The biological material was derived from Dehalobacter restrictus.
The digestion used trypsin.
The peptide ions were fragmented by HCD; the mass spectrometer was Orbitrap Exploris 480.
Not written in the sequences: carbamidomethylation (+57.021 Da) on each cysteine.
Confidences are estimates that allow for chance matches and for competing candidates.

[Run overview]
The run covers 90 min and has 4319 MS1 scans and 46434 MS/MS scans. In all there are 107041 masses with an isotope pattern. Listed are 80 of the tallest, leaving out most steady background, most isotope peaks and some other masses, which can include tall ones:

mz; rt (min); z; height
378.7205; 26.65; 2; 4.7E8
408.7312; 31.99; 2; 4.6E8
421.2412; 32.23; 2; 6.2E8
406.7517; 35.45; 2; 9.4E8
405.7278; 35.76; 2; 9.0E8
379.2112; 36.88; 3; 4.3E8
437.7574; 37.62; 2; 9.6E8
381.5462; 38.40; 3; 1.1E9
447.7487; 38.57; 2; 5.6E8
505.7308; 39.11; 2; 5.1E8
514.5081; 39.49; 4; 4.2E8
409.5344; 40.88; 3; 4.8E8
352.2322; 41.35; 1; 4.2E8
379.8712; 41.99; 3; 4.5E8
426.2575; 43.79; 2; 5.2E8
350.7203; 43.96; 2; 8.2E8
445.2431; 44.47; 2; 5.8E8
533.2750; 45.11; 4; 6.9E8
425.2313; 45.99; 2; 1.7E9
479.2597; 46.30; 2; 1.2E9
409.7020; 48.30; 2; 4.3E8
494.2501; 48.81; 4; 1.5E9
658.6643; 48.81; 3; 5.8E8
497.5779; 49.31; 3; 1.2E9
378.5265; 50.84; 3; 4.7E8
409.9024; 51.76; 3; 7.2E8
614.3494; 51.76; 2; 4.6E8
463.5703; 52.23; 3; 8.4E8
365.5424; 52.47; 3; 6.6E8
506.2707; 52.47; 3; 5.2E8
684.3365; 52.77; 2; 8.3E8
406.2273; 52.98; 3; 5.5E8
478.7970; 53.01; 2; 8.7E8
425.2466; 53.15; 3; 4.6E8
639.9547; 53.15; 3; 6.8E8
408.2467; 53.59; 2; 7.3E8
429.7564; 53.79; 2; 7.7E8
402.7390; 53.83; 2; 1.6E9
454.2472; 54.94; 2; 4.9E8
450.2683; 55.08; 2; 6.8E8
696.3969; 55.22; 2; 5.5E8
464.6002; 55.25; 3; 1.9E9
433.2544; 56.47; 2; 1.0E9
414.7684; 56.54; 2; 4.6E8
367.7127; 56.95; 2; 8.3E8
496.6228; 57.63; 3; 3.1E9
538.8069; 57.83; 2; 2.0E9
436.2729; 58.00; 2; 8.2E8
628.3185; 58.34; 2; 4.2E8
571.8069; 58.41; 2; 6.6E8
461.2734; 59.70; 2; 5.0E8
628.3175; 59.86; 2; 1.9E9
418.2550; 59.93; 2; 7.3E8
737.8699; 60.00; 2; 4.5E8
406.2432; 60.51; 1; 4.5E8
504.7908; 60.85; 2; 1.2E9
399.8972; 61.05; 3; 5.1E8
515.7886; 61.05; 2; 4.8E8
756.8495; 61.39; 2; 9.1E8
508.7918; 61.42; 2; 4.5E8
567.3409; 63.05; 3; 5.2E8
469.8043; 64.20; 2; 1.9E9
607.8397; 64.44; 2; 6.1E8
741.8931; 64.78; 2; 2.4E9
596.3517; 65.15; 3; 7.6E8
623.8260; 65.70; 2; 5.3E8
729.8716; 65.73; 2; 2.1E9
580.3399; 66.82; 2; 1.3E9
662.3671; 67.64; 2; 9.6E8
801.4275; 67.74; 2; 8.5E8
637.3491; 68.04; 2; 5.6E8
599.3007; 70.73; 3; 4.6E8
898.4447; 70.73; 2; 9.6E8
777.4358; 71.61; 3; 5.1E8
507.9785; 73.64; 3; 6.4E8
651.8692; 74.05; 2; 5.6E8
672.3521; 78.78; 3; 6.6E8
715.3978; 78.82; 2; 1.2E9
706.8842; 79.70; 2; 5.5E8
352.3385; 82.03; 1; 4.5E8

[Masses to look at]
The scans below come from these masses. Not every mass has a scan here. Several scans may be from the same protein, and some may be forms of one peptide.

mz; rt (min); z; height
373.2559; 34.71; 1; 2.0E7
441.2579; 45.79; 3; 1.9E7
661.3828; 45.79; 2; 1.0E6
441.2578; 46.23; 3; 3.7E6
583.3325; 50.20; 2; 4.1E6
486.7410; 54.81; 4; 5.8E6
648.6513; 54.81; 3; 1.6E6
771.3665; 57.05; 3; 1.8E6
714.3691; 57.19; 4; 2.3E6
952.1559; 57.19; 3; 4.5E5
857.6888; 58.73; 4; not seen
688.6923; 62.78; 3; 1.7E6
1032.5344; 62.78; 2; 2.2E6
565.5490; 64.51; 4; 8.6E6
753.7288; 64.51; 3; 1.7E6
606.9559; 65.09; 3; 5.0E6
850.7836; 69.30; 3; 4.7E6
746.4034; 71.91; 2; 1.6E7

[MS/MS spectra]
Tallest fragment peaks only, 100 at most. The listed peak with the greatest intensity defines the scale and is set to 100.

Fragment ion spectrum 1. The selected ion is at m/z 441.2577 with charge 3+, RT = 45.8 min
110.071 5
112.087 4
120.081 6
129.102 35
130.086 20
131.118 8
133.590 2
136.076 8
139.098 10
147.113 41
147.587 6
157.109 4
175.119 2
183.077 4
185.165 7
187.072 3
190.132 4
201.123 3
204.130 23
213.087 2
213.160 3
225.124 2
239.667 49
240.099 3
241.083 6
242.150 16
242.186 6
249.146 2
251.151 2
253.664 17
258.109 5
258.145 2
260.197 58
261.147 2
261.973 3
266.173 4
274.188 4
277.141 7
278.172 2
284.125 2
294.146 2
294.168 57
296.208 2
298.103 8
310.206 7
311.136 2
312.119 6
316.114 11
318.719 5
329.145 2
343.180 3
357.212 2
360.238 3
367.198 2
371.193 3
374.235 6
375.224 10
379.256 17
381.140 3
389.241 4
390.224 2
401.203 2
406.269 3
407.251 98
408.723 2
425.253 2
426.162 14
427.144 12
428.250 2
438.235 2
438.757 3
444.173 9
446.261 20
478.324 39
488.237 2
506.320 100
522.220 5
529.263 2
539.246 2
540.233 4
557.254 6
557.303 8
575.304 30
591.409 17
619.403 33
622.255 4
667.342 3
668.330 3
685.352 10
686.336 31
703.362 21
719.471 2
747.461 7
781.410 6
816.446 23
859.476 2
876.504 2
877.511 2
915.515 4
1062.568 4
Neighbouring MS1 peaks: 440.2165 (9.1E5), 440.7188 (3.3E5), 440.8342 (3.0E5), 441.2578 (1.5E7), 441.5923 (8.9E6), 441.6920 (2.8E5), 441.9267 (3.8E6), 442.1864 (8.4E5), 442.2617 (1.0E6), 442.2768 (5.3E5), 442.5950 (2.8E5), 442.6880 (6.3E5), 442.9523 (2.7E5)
Explained peaks: y1 (147.11), y2 (260.20), y3 (375.22), y4 (446.26), y5 (575.30), y6 (703.36), y7 (816.45), y7^2+ (408.72), y8 (915.52), b2 (294.17), b2^2+ (147.59), b3 (407.25), b3^2+ (204.13), b4 (506.32), b4^2+ (253.66), b5 (619.40), b5^2+ (310.21), b6 (747.46), b6^2+ (374.24), b7 (876.50), b7^2+ (438.76), b9 (1062.57), y1-H2O (129.10), y1-NH3 (130.09), y2-H2O (242.19), y3-H2O (357.21), y4-H2O (428.25), y6-H2O (685.35), y6-NH3 (686.34), y6-H2O^2+ (343.18), b2-NH3 (277.14), b3-H2O (389.24), b3-NH3 (390.22), b7-NH3 (859.48), a2 (266.17), a3 (379.26), a4 (478.32), a5 (591.41), a6 (719.47), int LV-CO (185.17), int AD (187.07), int LV (213.16), int QE-H2O (240.10), int LQ (242.15), int HL (251.15), int QE (258.11), int EAD-H2O (298.10), int QEA-H2O (311.14), int EAD (316.11), int QEA (329.15), int LQE (371.19), int QEAD (444.17), imm H (110.07), imm R-NH3 (112.09), b7 isotope (877.51)
Match: RHLVLQEADLK, 99%
Source protein: TIM barrel protein (GQ588_05745, A0A857DIL8)

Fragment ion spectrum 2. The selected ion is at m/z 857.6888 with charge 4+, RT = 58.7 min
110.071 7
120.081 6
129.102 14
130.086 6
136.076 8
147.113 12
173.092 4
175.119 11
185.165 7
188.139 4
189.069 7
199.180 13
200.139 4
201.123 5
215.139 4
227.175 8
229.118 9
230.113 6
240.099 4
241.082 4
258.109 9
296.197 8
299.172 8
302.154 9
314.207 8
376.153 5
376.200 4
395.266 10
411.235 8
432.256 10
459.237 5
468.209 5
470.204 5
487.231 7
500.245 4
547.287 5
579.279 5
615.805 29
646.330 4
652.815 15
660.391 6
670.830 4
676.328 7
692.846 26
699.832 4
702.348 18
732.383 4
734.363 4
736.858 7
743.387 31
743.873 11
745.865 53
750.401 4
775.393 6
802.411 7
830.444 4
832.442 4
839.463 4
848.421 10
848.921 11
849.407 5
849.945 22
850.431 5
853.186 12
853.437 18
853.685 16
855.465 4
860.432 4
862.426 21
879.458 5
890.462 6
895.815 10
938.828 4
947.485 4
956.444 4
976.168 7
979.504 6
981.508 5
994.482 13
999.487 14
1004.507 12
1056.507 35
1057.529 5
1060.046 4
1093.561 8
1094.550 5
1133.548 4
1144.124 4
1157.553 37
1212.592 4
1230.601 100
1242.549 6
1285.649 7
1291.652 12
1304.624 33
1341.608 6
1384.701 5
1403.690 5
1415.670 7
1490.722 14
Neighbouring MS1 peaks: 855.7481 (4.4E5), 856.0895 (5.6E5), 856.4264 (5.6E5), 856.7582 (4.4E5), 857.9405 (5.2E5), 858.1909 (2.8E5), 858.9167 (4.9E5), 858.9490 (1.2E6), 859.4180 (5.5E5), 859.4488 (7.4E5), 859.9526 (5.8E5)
Explained peaks: y1 (147.11), y6 (660.39), y8 (832.44), y9 (979.50), y12 (1291.65), y12^2+ (646.33), y21^2+ (1144.12), y25^3+ (895.82), y26^3+ (938.83), y27^3+ (981.51), b2 (258.11), b30^3+ (1094.55), y1-H2O (129.10), y1-NH3 (130.09), b2-H2O (240.10), b2-NH3 (241.08), b4-H2O (468.21), b14-NH3^2+ (802.41), b19-H2O^2+ (1060.05), a2 (230.11), precursor-H2O^4+ (853.19), precursor-NH3^4+ (853.44), imm F (120.08), precursor-NH3^4+ isotope (853.69)
Match: QELDQEGNQVILRPETTGKPSQFGDLGETIK, 90%
Source protein: TIM barrel protein (GQ588_05745, A0A857DIL8)

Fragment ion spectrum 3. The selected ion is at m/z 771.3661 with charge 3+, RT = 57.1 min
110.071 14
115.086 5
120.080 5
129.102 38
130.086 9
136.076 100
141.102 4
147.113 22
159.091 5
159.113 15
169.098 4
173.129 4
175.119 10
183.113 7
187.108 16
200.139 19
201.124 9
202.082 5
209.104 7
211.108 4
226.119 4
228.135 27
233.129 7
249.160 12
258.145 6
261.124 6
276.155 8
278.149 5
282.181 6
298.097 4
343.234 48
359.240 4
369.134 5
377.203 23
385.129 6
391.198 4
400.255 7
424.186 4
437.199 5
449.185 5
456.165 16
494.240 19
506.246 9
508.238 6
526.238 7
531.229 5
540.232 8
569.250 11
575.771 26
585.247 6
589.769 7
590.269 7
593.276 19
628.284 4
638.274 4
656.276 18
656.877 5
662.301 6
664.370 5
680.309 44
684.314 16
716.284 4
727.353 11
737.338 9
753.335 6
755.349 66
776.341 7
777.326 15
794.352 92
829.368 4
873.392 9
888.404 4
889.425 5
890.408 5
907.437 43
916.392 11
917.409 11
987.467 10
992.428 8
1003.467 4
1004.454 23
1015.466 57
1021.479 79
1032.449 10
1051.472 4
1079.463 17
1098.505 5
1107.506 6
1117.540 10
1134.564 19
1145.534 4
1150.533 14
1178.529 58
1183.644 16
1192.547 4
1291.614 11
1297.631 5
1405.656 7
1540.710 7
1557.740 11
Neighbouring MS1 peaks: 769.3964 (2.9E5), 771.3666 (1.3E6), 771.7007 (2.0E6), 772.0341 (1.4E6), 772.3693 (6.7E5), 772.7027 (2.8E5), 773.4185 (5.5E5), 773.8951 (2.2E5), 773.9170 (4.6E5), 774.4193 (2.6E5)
Explained peaks: y1 (147.11), y2 (276.16), y3 (377.20), y4 (506.25), y5 (593.28), y6 (680.31), y7 (794.35), y8 (907.44), y9 (1021.48), y10 (1134.56), y11 (1297.63), y13 (1557.74), b2 (187.11), b6 (684.31), b7 (755.35), b9 (1015.47), b9^2+ (508.24), b10 (1178.53), b10^2+ (589.77), b11 (1291.61), b12 (1405.66), y1-H2O (129.10), y1-NH3 (130.09), y2-H2O (258.15), y6-H2O (662.30), y7-H2O (776.34), y7-NH3 (777.33), y8-H2O (889.43), y8-NH3 (890.41), y9-H2O (1003.47), y9-NH3 (1004.45), y10-NH3 (1117.54), y13-NH3 (1540.71), y19-NH3^2+ (1098.51), b2-H2O (169.10), b3-H2O (282.18), b7-H2O (737.34), a2 (159.11), a7 (727.35), a9 (987.47), a10 (1150.53), int SL-CO (173.13), int SL-H2O (183.11), int IN-CO (200.14), int SL (201.12), int NS (202.08), int HA (209.10), int IN (228.14), int PY-CO (233.13), int PY (261.12), int CH (298.10), int CHA (369.13), int SCH (385.13), int YIN (391.20), int PYY (424.19), int SCHA (456.17), imm H (110.07), imm Y (136.08), b10^2+ isotope (590.27)
Match: VSLSCHAPYYINLNSSETEK, 99%
Source protein: TIM barrel protein (GQ588_05745, A0A857DIL8)

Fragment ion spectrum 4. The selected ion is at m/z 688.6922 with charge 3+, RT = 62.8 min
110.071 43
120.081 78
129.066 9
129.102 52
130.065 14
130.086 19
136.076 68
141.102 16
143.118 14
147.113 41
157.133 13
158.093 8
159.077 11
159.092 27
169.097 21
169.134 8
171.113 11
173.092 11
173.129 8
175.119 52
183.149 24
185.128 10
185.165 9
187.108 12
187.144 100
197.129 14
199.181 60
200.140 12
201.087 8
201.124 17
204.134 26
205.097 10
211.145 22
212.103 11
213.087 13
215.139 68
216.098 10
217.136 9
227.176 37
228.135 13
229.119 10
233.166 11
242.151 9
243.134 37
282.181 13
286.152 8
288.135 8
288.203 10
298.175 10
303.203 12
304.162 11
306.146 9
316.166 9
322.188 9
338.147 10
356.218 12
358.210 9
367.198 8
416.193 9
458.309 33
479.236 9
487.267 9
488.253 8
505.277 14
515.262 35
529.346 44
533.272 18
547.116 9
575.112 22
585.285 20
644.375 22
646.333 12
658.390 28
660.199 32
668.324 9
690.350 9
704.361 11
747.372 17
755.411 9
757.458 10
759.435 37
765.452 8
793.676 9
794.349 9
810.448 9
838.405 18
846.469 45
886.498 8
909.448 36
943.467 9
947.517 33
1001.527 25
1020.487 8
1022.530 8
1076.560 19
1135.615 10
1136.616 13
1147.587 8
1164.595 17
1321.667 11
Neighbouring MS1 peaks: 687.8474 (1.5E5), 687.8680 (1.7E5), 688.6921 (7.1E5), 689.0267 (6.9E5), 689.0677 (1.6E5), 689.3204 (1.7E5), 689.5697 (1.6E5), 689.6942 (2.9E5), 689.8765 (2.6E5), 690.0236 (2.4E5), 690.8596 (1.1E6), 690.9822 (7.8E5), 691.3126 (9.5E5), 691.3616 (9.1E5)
Explained peaks: y1 (175.12), y2 (288.20), y4 (458.31), y5 (529.35), y6 (658.39), y7 (759.44), y8 (846.47), y9 (947.52), y10 (1076.56), y11 (1147.59), y13 (1321.67), b2 (205.10), b3 (306.15), b6 (533.27), y1-NH3 (158.09), b3-H2O (288.14), b5-H2O (416.19), b6-H2O (515.26), a6 (505.28), int AGV (228.14), int AGI (242.15), int PLS (298.18), int PLSSAE (585.29), imm F (120.08)
Match: FGTAGVPLSSAETSTEAGILR, 99%
Source protein: TIM barrel protein (GQ588_05745, A0A857DIL8)

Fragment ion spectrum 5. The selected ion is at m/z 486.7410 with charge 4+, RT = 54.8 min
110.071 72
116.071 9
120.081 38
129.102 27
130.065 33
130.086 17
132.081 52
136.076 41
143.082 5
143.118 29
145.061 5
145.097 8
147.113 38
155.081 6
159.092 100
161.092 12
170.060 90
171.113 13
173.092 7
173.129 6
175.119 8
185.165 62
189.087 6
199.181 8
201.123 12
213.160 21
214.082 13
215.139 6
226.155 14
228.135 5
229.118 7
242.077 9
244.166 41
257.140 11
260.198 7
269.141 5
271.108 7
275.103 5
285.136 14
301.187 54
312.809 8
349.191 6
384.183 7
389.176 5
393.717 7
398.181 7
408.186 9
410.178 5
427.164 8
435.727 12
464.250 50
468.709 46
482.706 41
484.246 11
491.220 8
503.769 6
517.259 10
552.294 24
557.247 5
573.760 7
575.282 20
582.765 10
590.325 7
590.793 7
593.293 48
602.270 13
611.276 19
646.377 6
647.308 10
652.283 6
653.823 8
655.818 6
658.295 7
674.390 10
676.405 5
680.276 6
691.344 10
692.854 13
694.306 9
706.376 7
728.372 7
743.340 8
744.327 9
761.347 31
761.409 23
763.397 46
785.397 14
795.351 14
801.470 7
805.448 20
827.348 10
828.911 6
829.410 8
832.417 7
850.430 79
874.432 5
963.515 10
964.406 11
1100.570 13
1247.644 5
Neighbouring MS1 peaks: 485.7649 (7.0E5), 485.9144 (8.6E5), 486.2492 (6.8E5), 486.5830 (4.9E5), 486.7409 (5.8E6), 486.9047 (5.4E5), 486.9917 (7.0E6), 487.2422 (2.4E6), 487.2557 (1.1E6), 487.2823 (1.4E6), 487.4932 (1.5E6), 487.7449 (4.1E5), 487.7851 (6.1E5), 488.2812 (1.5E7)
Explained peaks: y1 (147.11), y2 (244.17), y3 (301.19), y4 (464.25), y5 (593.29), y6 (706.38), y7 (763.40), y8 (850.43), y9 (963.52), y10 (1100.57), y11 (1247.64), y12^2+ (692.85), y13^2+ (728.37), y14^2+ (785.40), y15^2+ (828.91), b8^2+ (491.22), y1-H2O (129.10), y1-NH3 (130.09), y2-H2O (226.16), y5-H2O (575.28), y8-H2O (832.42), b6-NH3 (680.28), b7-NH3 (827.35), b8-NH3 (964.41), b8-NH3^2+ (482.71), b10-NH3^2+ (582.77), b11-NH3^2+ (611.28), int GI-CO (143.12), int SG (145.06), int GP (155.08), int TS-CO (161.09), int GI (171.11), int IS-CO (173.13), int TS (189.09), int IS (201.12), int HF-CO (257.14), int HF (285.14), int SNAH (410.18), imm H (110.07), imm F (120.08), imm Y (136.08), imm W (159.09), y15^2+ isotope (829.41)
Match: WTSNAHFHISGIEYGPK, 99%
Source protein: TIM barrel protein (GQ588_05745, A0A857DIL8)

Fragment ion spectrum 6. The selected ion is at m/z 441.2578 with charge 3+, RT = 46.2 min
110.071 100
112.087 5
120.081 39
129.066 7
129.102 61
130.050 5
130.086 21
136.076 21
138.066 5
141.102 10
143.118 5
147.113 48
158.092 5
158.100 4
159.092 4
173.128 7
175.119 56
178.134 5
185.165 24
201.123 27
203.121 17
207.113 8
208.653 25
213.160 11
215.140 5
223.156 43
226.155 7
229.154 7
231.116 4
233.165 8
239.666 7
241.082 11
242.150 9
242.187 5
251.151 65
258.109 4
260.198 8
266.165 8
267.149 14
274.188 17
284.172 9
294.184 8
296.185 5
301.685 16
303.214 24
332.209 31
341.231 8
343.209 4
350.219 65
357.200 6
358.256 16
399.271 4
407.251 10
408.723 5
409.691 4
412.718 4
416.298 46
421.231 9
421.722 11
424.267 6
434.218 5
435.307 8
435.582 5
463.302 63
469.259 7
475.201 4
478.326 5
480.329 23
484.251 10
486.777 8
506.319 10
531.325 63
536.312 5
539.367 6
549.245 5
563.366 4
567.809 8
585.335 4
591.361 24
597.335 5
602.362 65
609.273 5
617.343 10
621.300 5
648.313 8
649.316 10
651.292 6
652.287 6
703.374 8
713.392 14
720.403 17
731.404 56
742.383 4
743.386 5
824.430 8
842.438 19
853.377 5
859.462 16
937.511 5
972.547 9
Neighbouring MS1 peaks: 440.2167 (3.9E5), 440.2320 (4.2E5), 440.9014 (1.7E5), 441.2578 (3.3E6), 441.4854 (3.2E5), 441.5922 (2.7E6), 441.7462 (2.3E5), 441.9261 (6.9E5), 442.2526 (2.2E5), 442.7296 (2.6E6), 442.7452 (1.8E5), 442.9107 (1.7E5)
The same neutral mass and time as scan 1, whose b3, b4, y2, y6 and y7^2+ recur. So it is probably the same peptide, although on its own this scan gives no match.
Explained peaks: none made
Match: unassigned

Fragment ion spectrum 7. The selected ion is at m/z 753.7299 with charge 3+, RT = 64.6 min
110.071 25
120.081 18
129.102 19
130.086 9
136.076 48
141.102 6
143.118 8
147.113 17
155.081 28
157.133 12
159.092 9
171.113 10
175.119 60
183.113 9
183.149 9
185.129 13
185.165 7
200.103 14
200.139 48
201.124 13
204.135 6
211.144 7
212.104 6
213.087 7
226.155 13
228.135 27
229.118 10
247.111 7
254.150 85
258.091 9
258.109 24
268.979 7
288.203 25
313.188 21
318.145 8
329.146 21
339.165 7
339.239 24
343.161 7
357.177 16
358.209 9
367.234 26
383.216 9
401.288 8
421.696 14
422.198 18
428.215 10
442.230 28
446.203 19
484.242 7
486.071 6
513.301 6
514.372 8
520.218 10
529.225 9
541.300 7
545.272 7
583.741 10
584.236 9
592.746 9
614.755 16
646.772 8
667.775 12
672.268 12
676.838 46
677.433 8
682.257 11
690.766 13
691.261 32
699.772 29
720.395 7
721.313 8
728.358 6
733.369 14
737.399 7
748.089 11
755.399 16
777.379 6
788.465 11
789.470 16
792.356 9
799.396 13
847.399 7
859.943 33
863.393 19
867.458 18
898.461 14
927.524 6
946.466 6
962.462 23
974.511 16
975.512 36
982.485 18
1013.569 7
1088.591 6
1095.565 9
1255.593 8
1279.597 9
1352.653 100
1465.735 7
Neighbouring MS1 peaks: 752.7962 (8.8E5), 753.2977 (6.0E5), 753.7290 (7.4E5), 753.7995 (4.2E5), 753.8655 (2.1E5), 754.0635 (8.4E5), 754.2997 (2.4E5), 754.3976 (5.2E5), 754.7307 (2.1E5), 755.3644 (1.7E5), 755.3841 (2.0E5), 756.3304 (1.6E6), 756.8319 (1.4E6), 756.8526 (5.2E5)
Explained peaks: y1 (175.12), y3 (383.22), y6 (720.40), y7 (867.46), y8 (982.49), y9 (1095.57), y10 (1255.59), y11 (1352.65), y12 (1465.74), y12^2+ (733.37), y15^2+ (859.94), b2 (185.13), b3 (313.19), b4 (442.23), b5 (541.30), a2 (157.13), a5 (513.30), int VPG (254.15), int AQE (329.15), int QEV-H2O (339.17), int QEV (357.18), int PGVL (367.23), int AQEV (428.22), imm H (110.07), imm F (120.08)
Match: IAQEVPGVLPCIDFSHLHAR, 99%
Source protein: TIM barrel protein (GQ588_05745, A0A857DIL8)

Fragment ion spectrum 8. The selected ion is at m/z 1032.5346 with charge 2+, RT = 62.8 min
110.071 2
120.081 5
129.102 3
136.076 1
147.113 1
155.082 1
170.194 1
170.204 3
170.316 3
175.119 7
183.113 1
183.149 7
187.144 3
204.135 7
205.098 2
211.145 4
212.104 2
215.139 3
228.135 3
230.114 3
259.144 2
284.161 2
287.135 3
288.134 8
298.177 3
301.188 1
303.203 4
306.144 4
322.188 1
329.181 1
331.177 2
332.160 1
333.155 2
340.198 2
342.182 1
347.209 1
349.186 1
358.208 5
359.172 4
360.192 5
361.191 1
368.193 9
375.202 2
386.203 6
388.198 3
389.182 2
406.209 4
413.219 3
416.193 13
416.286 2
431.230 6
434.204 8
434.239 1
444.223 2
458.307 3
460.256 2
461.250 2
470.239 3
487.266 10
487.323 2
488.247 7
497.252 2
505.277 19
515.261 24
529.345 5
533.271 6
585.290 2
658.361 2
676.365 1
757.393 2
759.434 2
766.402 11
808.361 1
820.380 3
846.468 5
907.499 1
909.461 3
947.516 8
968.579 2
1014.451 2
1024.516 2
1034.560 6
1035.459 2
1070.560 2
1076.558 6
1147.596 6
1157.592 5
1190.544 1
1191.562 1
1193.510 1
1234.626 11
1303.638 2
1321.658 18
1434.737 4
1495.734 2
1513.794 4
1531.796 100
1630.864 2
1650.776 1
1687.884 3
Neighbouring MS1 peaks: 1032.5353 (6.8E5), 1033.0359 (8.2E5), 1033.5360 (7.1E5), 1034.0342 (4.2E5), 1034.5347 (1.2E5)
The same neutral mass as scan 4, in a different charge state and at about the same time. Recurring here: that scan's y4, y5, y7, y8, y9, y10, y11 and y13.
Explained peaks: y1 (175.12), y4 (458.31), y5 (529.35), y7 (759.43), y8 (846.47), y9 (947.52), y10 (1076.56), y11 (1147.60), y12 (1234.63), y13 (1321.66), y14 (1434.74), y15 (1531.80), y15^2+ (766.40), y16 (1630.86), y17 (1687.88), b2 (205.10), b3 (306.14), b5 (434.20), b6 (533.27), y13-H2O (1303.64), y15-H2O (1513.79), y15-H2O^2+ (757.39), b3-H2O (288.13), b4-H2O (359.17), b5-H2O (416.19), b6-H2O (515.26), a5 (406.21), a6 (505.28), int PL-CO (183.15), int PL (211.15), int GTA-H2O (212.10), int AGV (228.14), int GTA (230.11), int GTAG (287.14), int PLS (298.18), int TAGV (329.18), int PLSSAE (585.29), imm F (120.08)
Match: FGTAGVPLSSAETSTEAGILR, 99%
Source protein: TIM barrel protein (GQ588_05745, A0A857DIL8)

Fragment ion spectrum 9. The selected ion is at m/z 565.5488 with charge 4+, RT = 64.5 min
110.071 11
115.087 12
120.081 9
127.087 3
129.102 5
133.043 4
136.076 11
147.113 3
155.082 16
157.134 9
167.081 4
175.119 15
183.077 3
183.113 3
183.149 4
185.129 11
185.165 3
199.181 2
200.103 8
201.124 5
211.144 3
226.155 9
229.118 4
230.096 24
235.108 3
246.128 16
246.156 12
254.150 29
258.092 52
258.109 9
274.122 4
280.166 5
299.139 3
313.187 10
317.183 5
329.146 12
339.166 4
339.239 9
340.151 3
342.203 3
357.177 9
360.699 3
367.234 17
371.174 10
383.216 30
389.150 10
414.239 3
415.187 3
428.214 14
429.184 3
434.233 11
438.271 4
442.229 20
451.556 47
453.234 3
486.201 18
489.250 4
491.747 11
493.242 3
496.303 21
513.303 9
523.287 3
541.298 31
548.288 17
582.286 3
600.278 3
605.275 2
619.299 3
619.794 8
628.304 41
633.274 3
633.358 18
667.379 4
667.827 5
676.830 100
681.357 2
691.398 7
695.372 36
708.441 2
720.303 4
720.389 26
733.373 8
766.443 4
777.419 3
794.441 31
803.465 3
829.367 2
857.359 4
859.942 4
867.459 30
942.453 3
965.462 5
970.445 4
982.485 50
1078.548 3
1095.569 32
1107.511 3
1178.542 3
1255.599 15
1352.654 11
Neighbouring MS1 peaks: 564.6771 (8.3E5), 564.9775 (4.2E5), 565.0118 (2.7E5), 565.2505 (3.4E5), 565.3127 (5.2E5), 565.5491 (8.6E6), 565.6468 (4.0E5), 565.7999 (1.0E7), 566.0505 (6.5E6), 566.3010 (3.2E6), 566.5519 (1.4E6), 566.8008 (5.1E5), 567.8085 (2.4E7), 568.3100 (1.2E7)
Same neutral mass as scan 7, at another charge and at about the same time. The peaks in common include scan 7's y6, y7, y8, y9, y10, y11, y12^2+ and y15^2+.
Explained peaks: y1 (175.12), y2 (246.16), y3 (383.22), y4 (496.30), y5 (633.36), y5^2+ (317.18), y6 (720.39), y6^2+ (360.70), y7 (867.46), y7^2+ (434.23), y8 (982.49), y8^2+ (491.75), y9 (1095.57), y9^2+ (548.29), y10 (1255.60), y10^2+ (628.30), y11 (1352.65), y11^2+ (676.83), y11^3+ (451.56), y12^2+ (733.37), y12^3+ (489.25), y15^2+ (859.94), b2 (185.13), b3 (313.19), b4 (442.23), b5 (541.30), b7 (695.37), b8 (794.44), y8-NH3 (965.46), y9-NH3 (1078.55), y10-H2O^2+ (619.30), y10-NH3^2+ (619.79), y11-H2O^2+ (667.83), b5-H2O (523.29), b8-NH3 (777.42), a2 (157.13), a5 (513.30), a7 (667.38), a8 (766.44), int PG-CO (127.09), int PG (155.08), int LP-CO (183.15), int AQ (200.10), int EV-CO (201.12), int LP (211.14), int EV (229.12), int PC-CO (230.10), int FS (235.11), int CI-CO (246.13), int VPG (254.15), int PC (258.09), int QE (258.11), int CI (274.12), int AQE (329.15), int QEV-H2O (339.17), int QEV (357.18), int PGVL (367.23), int LPC (371.17), int CID (389.15), int AQEV (428.21), int PCID (486.20), int PCIDF (633.27), int PCIDFS (720.30), imm H (110.07), imm F (120.08), imm C(cam) (133.04)
Match: IAQEVPGVLPCIDFSHLHAR, 99%
Source protein: TIM barrel protein (GQ588_05745, A0A857DIL8)

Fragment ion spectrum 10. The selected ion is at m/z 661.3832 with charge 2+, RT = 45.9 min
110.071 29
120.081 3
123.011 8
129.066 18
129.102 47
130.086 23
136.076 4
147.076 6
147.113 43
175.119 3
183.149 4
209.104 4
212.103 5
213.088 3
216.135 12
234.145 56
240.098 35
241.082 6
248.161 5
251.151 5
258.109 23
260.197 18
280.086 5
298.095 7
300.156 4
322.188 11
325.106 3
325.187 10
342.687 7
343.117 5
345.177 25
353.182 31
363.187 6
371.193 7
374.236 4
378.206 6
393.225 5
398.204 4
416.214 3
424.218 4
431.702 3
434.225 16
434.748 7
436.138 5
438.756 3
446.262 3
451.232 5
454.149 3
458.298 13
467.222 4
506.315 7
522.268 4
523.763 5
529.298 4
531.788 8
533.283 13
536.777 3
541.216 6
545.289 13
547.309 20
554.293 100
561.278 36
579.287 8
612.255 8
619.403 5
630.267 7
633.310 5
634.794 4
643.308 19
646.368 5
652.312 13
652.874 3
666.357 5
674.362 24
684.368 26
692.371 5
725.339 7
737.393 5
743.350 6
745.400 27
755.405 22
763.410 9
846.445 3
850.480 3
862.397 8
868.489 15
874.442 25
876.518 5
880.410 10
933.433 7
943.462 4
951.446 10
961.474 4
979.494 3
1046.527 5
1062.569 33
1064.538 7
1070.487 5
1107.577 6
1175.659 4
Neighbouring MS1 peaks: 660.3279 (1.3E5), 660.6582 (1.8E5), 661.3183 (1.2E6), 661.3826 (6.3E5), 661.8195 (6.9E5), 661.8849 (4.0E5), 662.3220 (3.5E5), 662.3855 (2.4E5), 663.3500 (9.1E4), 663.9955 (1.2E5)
Same neutral mass as scan 1, in a different charge state and at about the same time. The peaks in common include that scan's b4, b5, b6^2+, b7^2+, b9, y1, y2 and y4.
Explained peaks: y1 (147.11), y2 (260.20), y4 (446.26), b4 (506.32), b5 (619.40), b6^2+ (374.24), b7^2+ (438.76), b9 (1062.57), b9^2+ (531.79), b10 (1175.66), y1-H2O (129.10), y1-NH3 (130.09), precursor-NH3^2+ (652.87), imm H (110.07)
Match: RHLVLQEADLK, 99%
Source protein: TIM barrel protein (GQ588_05745, A0A857DIL8)

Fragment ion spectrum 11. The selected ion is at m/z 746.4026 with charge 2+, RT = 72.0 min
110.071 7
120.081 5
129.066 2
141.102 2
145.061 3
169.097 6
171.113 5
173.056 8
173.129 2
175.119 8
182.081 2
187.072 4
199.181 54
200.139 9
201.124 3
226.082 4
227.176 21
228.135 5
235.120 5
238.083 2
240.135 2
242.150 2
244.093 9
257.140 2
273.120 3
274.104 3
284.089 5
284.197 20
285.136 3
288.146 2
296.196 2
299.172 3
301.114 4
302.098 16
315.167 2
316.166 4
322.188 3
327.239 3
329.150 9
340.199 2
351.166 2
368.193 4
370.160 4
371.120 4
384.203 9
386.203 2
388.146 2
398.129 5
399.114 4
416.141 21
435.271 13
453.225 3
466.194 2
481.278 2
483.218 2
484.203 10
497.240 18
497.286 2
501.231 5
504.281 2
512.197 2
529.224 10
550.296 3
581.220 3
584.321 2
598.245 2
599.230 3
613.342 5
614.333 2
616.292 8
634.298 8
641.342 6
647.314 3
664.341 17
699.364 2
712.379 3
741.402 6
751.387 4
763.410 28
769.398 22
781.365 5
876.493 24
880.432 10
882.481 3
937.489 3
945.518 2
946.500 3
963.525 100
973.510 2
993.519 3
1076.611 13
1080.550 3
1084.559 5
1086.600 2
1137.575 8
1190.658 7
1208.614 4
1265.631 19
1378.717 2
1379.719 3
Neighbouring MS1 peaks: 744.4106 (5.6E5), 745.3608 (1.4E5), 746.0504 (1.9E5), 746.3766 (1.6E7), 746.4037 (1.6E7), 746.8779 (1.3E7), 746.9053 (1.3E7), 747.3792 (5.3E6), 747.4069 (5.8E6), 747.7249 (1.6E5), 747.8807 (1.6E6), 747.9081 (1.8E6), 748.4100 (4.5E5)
Explained peaks: y1 (182.08), y2 (329.15), y4 (497.24), y5 (634.30), y6 (781.37), y7 (880.43), y8 (993.52), y9 (1080.55), y10 (1137.58), y11 (1208.61), y12 (1265.63), y13 (1378.72), b2 (227.18), b3 (284.20), b6-H2O (481.28), a2 (199.18), int LGA (242.15), int GAGS (273.12), int LGAG (299.17), int PAF (316.17), int VFH (384.20), int FHPA (453.23), int IVFH (497.29), imm H (110.07), imm F (120.08), y13 isotope (1379.72)
Match: ILGAGSIVFHPAFY, 99%
Source protein: TIM barrel protein (GQ588_05745, A0A857DIL8)

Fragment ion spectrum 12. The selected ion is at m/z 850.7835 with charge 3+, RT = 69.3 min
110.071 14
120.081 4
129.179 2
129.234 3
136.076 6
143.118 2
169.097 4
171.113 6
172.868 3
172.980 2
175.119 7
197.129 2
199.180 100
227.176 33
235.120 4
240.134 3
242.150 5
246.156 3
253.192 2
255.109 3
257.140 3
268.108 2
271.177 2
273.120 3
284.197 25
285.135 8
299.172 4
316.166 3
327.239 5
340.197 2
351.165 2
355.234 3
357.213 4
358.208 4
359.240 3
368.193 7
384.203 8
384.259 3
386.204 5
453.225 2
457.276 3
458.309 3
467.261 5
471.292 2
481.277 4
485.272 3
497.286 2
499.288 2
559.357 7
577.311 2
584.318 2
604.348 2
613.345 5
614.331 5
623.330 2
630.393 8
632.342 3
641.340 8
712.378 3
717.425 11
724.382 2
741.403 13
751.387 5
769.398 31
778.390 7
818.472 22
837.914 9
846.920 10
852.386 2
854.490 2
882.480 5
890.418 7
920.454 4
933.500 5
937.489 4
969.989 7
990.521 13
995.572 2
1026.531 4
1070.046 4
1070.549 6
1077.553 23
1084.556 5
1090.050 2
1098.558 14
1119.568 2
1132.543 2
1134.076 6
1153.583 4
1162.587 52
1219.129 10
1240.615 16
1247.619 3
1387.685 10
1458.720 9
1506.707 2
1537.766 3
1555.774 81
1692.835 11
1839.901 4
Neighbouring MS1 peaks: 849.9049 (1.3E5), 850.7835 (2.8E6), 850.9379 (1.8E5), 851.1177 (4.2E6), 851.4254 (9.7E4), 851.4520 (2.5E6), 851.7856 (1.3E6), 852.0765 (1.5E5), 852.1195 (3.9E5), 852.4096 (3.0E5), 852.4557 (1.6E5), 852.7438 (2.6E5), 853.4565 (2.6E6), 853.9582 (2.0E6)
Relative to scan 11, this peptide measures about 1058.54 Da heavier. The peaks in common include that scan's b2 and b3. Shifted by that mass: that scan's y1 to 1240.62 (y12 here), y2 to 1387.69 (y13 here), y4 to 1555.77 (y15 here), y5 to 1692.84 (y16 here), y6 to 1839.90 (y17 here).
Explained peaks: y1 (175.12), y2 (246.16), y3 (359.24), y4 (458.31), y5 (559.36), y6 (630.39), y7 (717.43), y8 (818.47), y9 (933.50), y10 (990.52), y11 (1077.55), y12 (1240.62), y13 (1387.69), y14 (1458.72), y15 (1555.77), y15^2+ (778.39), y16 (1692.84), y16^2+ (846.92), y17 (1839.90), y17^2+ (920.45), y18^2+ (969.99), y19^2+ (1026.53), y20^2+ (1070.05), y21^2+ (1098.56), y22^2+ (1134.08), y23^2+ (1162.59), y24^2+ (1219.13), b2 (227.18), b3 (284.20), b4 (355.23), b6 (499.29), b10 (995.57), y5-H2O^2+ (271.18), y15-H2O (1537.77), y16-H2O^2+ (837.91), y21-NH3^2+ (1090.05), y23-H2O^2+ (1153.58), b6-H2O (481.28), a2 (199.18), a4 (327.24), a6 (471.29), int LG-CO (143.12), int PA (169.10), int LG (171.11), int HP (235.12), int LGA (242.15), int FH-CO (257.14), int GAGS (273.12), int FH (285.14), int LGAG (299.17), int PAF (316.17), int GSIV (357.21), int VFH (384.20), int FHPA (453.23), int IVFH (497.29), imm H (110.07), imm F (120.08), imm Y (136.08), y20^2+ isotope (1070.55)
Match: ILGAGSIVFHPAFYSGDTSATVLAR, 99%
Source protein: TIM barrel protein (GQ588_05745, A0A857DIL8)

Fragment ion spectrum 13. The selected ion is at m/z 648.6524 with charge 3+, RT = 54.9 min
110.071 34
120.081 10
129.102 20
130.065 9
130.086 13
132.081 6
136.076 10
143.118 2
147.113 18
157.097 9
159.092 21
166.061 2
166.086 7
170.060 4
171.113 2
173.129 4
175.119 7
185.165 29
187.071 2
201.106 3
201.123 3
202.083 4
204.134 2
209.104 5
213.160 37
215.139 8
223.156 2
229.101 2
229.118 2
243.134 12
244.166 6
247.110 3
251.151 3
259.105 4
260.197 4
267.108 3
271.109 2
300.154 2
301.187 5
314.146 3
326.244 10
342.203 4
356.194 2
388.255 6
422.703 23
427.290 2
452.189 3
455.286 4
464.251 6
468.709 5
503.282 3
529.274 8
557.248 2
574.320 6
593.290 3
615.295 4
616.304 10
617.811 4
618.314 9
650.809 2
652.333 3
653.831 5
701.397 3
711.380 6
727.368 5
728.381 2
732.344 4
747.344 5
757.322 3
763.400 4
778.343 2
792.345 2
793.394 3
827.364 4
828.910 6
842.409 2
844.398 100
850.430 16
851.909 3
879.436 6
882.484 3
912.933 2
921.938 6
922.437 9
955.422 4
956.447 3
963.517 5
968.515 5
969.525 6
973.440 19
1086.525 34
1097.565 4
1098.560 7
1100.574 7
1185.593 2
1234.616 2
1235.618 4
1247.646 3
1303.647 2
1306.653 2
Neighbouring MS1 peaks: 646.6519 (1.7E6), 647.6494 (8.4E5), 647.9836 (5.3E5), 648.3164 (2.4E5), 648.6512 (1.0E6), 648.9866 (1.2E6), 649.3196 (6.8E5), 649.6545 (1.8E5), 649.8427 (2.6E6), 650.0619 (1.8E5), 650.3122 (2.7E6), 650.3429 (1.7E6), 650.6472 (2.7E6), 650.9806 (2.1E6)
The same neutral mass as scan 5, in a different charge state and at about the same time. Shared peaks include scan 5's y5, y7, y8, y9, y10, y11, y13^2+ and y15^2+.
Explained peaks: y1 (147.11), y2 (244.17), y3 (301.19), y4 (464.25), y5 (593.29), y7 (763.40), y8 (850.43), y9 (963.52), y10 (1100.57), y11 (1247.65), y13^2+ (728.38), y15^2+ (828.91), y16^2+ (879.44), y1-H2O (129.10), y1-NH3 (130.09), b13-NH3^2+ (732.34), int GIE (300.15), imm H (110.07), imm F (120.08), imm Y (136.08), imm W (159.09)
Match: WTSNAHFHISGIEYGPK, 99%
Source protein: TIM barrel protein (GQ588_05745, A0A857DIL8)

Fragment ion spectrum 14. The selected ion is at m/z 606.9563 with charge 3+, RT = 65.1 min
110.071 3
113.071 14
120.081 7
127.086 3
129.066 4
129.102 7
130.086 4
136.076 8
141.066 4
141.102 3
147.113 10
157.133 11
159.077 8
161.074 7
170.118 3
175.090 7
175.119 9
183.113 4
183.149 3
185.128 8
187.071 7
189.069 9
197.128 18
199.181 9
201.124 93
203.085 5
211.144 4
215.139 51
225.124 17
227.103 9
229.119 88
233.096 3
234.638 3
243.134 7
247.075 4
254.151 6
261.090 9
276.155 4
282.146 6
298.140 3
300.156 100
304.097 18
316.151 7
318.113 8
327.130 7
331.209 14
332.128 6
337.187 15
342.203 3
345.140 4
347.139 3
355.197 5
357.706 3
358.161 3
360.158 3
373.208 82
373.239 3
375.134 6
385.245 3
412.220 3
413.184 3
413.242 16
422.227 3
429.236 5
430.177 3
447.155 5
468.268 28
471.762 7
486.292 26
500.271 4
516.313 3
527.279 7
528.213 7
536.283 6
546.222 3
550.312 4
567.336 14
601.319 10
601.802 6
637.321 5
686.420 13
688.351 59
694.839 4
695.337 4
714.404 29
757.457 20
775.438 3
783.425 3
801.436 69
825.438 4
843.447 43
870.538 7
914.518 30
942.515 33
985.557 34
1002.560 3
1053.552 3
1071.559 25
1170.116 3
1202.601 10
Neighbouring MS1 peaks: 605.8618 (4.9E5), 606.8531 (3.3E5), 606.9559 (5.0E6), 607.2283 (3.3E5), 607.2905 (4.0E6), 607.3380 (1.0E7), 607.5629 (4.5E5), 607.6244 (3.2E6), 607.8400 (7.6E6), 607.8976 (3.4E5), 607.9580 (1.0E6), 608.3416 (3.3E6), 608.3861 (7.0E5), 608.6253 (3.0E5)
Explained peaks: y1 (175.12), y3 (331.21), y4 (468.27), y4^2+ (234.64), y5 (567.34), y6 (714.40), y6^2+ (357.71), y7 (843.45), y7^2+ (422.23), y8 (942.52), y8^2+ (471.76), y9 (1071.56), y9^2+ (536.28), y10 (1202.60), y10^2+ (601.80), y11^2+ (637.32), y12^2+ (694.84), b2 (243.13), b3 (300.16), b5 (546.22), y5-NH3 (550.31), y7-H2O (825.44), y9-H2O (1053.55), y9-H2O^2+ (527.28), b2-H2O (225.12), b3-H2O (282.15), b4-H2O (413.18), b5-H2O (528.21), a2 (215.14), int GMD (304.10), int MDA (318.11), int AME (332.13), int EVE (358.16), int MEV (360.16), int GMDA (375.13), int DAME (447.16), imm H (110.07), imm F (120.08), y12^2+ isotope (695.34)
Match: ELGMDAMEVEFVHGVR, 99%
Source protein: TIM barrel protein (GQ588_05745, A0A857DIL8)
Further peaks fit a co-eluting peptide: DLALISDLPEK, 2+, precursor 607.34. Ions: y1 (147.11), b2 (229.12), y2 (276.16), y3 (373.21), b4 (413.24), y4 (486.29), y5 (601.32), y6 (688.35), y7 (801.44), y8 (914.52), y9 (985.56)

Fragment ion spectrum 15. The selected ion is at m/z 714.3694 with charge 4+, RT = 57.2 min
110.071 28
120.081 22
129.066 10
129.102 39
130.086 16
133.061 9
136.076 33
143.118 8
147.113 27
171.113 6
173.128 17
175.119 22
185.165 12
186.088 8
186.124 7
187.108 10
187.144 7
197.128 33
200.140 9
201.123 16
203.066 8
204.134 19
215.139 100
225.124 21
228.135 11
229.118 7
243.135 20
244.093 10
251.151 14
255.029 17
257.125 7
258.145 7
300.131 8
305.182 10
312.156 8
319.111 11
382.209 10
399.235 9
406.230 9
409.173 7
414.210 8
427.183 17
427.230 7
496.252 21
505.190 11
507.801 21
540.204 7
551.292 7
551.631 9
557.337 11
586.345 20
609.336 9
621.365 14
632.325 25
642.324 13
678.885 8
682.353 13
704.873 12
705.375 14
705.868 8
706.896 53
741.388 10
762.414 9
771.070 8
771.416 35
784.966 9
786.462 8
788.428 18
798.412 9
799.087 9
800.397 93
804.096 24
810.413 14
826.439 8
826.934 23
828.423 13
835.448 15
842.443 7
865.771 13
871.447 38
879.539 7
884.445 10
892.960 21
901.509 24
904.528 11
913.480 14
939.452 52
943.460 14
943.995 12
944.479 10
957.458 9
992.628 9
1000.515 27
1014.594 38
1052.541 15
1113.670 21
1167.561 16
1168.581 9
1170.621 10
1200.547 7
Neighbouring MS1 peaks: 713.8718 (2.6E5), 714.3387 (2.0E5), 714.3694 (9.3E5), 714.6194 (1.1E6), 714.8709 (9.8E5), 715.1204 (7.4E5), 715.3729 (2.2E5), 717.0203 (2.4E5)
Explained peaks: y1 (147.11), y2 (204.13), y3 (305.18), y4 (406.23), y6 (632.33), y7 (788.43), y8 (901.51), y9 (1014.59), y9^2+ (507.80), y10 (1113.67), y10^2+ (557.34), y11^2+ (621.37), y13^2+ (706.90), y14^2+ (771.42), y15^2+ (835.45), y16^2+ (892.96), y20^3+ (771.07), y21^3+ (804.10), y22^3+ (842.44), y23^3+ (871.45), b2 (243.14), b7 (828.42), b8 (957.46), b23^3+ (884.45), y1-H2O (129.10), y1-NH3 (130.09), y2-H2O (186.12), y2-NH3 (187.11), y14-H2O^2+ (762.41), y15-H2O^2+ (826.44), y15-NH3^2+ (826.93), b2-H2O (225.12), b3-H2O (312.16), b4-H2O (427.18), b6-H2O (682.35), b7-H2O (810.41), b8-H2O (939.45), b9-H2O (1052.54), b10-H2O (1167.56), a2 (215.14), int LS-CO (173.13), int QV-CO (200.14), int LS (201.12), int SD (203.07), int QV (228.14), int LD (229.12), int DQ (244.09), int GNQ (300.13), int RQE (414.21)
Match: ELSDVRQELDQEGNQVILRPETTGK, 99%
Source protein: TIM barrel protein (GQ588_05745, A0A857DIL8)

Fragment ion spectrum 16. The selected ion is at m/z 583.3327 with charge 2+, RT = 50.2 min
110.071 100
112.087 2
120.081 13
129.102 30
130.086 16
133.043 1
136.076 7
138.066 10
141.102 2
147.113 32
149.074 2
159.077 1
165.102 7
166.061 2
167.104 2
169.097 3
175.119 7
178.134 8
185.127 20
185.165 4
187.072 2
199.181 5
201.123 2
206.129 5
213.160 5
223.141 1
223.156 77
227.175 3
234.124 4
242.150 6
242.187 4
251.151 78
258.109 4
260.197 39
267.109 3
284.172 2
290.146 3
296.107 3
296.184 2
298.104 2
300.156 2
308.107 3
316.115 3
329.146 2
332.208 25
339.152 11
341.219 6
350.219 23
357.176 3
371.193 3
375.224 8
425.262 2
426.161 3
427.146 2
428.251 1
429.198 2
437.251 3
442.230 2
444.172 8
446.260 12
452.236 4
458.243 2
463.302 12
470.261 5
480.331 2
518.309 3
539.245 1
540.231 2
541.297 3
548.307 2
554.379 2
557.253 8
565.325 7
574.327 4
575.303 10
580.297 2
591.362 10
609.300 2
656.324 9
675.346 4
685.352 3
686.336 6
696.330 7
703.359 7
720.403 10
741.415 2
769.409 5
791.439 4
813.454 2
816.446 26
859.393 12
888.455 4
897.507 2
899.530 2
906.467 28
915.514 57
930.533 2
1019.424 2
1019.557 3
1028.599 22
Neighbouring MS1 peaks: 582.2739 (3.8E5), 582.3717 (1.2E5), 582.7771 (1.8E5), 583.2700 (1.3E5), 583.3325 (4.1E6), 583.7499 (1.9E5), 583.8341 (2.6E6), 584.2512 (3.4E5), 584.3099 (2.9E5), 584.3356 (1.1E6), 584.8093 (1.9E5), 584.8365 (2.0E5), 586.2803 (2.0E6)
Compared with scan 1, the neutral mass is about 156.10 Da lighter. Recurring here: scan 1's y1, y2, y3, y4, y5, y6, y7 and y8. Moved by the same mass, divided by the ion's charge: scan 1's b3 to 251.15 (b2 here), b4 to 350.22 (b3 here), b5 to 463.30 (b4 here), b6 to 591.36 (b5 here), b6^2+ to 296.18 (b5^2+ here).
Explained peaks: y1 (147.11), y2 (260.20), y3 (375.22), y4 (446.26), y5 (575.30), y6 (703.36), y7 (816.45), y8 (915.51), y9 (1028.60), b2 (251.15), b3 (350.22), b4 (463.30), b5 (591.36), b5^2+ (296.18), b6 (720.40), b7 (791.44), b8 (906.47), b9 (1019.56), y1-H2O (129.10), y1-NH3 (130.09), y2-H2O (242.19), y4-H2O (428.25), y6-H2O (685.35), y6-NH3 (686.34), y8-H2O (897.51), b3-H2O (332.21), b8-H2O (888.46), a2 (223.16), precursor-H2O^2+ (574.33), int AD-CO (159.08), int LV-CO (185.17), int AD (187.07), int LV (213.16), int LQ (242.15), int QE (258.11), int EAD-H2O (298.10), int ADL (300.16), int EAD (316.12), int QEA (329.15), int VLQ (341.22), int LQE (371.19), int EADL (429.20), int LQEA (442.23), int QEAD (444.17), int VLQE (470.26), imm H (110.07)
Match: HLVLQEADLK, 99%
Source protein: TIM barrel protein (GQ588_05745, A0A857DIL8)
Further peaks fit a co-eluting peptide: FCYSGDVYR, 2+, precursor 583.75. Ions: y1 (175.12), b2 (308.11), y3 (437.25), y5 (609.30), y6 (696.33), y7 (859.39), y8 (1019.42)

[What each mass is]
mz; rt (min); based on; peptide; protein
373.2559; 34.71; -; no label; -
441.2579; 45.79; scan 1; RHLVLQEADLK; TIM barrel protein (A0A857DIL8)
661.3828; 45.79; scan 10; RHLVLQEADLK; TIM barrel protein (A0A857DIL8)
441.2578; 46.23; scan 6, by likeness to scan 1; RHLVLQEADLK; TIM barrel protein (A0A857DIL8)
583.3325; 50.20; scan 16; HLVLQEADLK; TIM barrel protein (A0A857DIL8)
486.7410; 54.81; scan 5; WTSNAHFHISGIEYGPK; TIM barrel protein (A0A857DIL8)
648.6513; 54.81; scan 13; WTSNAHFHISGIEYGPK; TIM barrel protein (A0A857DIL8)
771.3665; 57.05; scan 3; VSLSCHAPYYINLNSSETEK; TIM barrel protein (A0A857DIL8)
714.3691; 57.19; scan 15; ELSDVRQELDQEGNQVILRPETTGK; TIM barrel protein (A0A857DIL8)
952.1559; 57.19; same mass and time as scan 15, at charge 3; ELSDVRQELDQEGNQVILRPETTGK; TIM barrel protein (A0A857DIL8)
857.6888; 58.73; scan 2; QELDQEGNQVILRPETTGKPSQFGDLGETIK; TIM barrel protein (A0A857DIL8)
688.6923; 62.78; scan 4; FGTAGVPLSSAETSTEAGILR; TIM barrel protein (A0A857DIL8)
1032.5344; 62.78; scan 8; FGTAGVPLSSAETSTEAGILR; TIM barrel protein (A0A857DIL8)
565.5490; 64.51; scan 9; IAQEVPGVLPCIDFSHLHAR; TIM barrel protein (A0A857DIL8)
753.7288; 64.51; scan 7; IAQEVPGVLPCIDFSHLHAR; TIM barrel protein (A0A857DIL8)
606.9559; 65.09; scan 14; ELGMDAMEVEFVHGVR; TIM barrel protein (A0A857DIL8)
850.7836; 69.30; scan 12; ILGAGSIVFHPAFYSGDTSATVLAR; TIM barrel protein (A0A857DIL8)
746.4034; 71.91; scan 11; ILGAGSIVFHPAFY; TIM barrel protein (A0A857DIL8)

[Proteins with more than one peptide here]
- Scans 1, 2, 3, 4, 5, 7, 8, 9, 10, 11, 12, 13, 14, 15 and 16: 11 peptides of TIM barrel protein (GQ588_05745, A0A857DIL8). These scans cover residues 5-25, 28-43, 61-80, 97-121, 125-181, 207-223 and 227-237 of its 279 residues.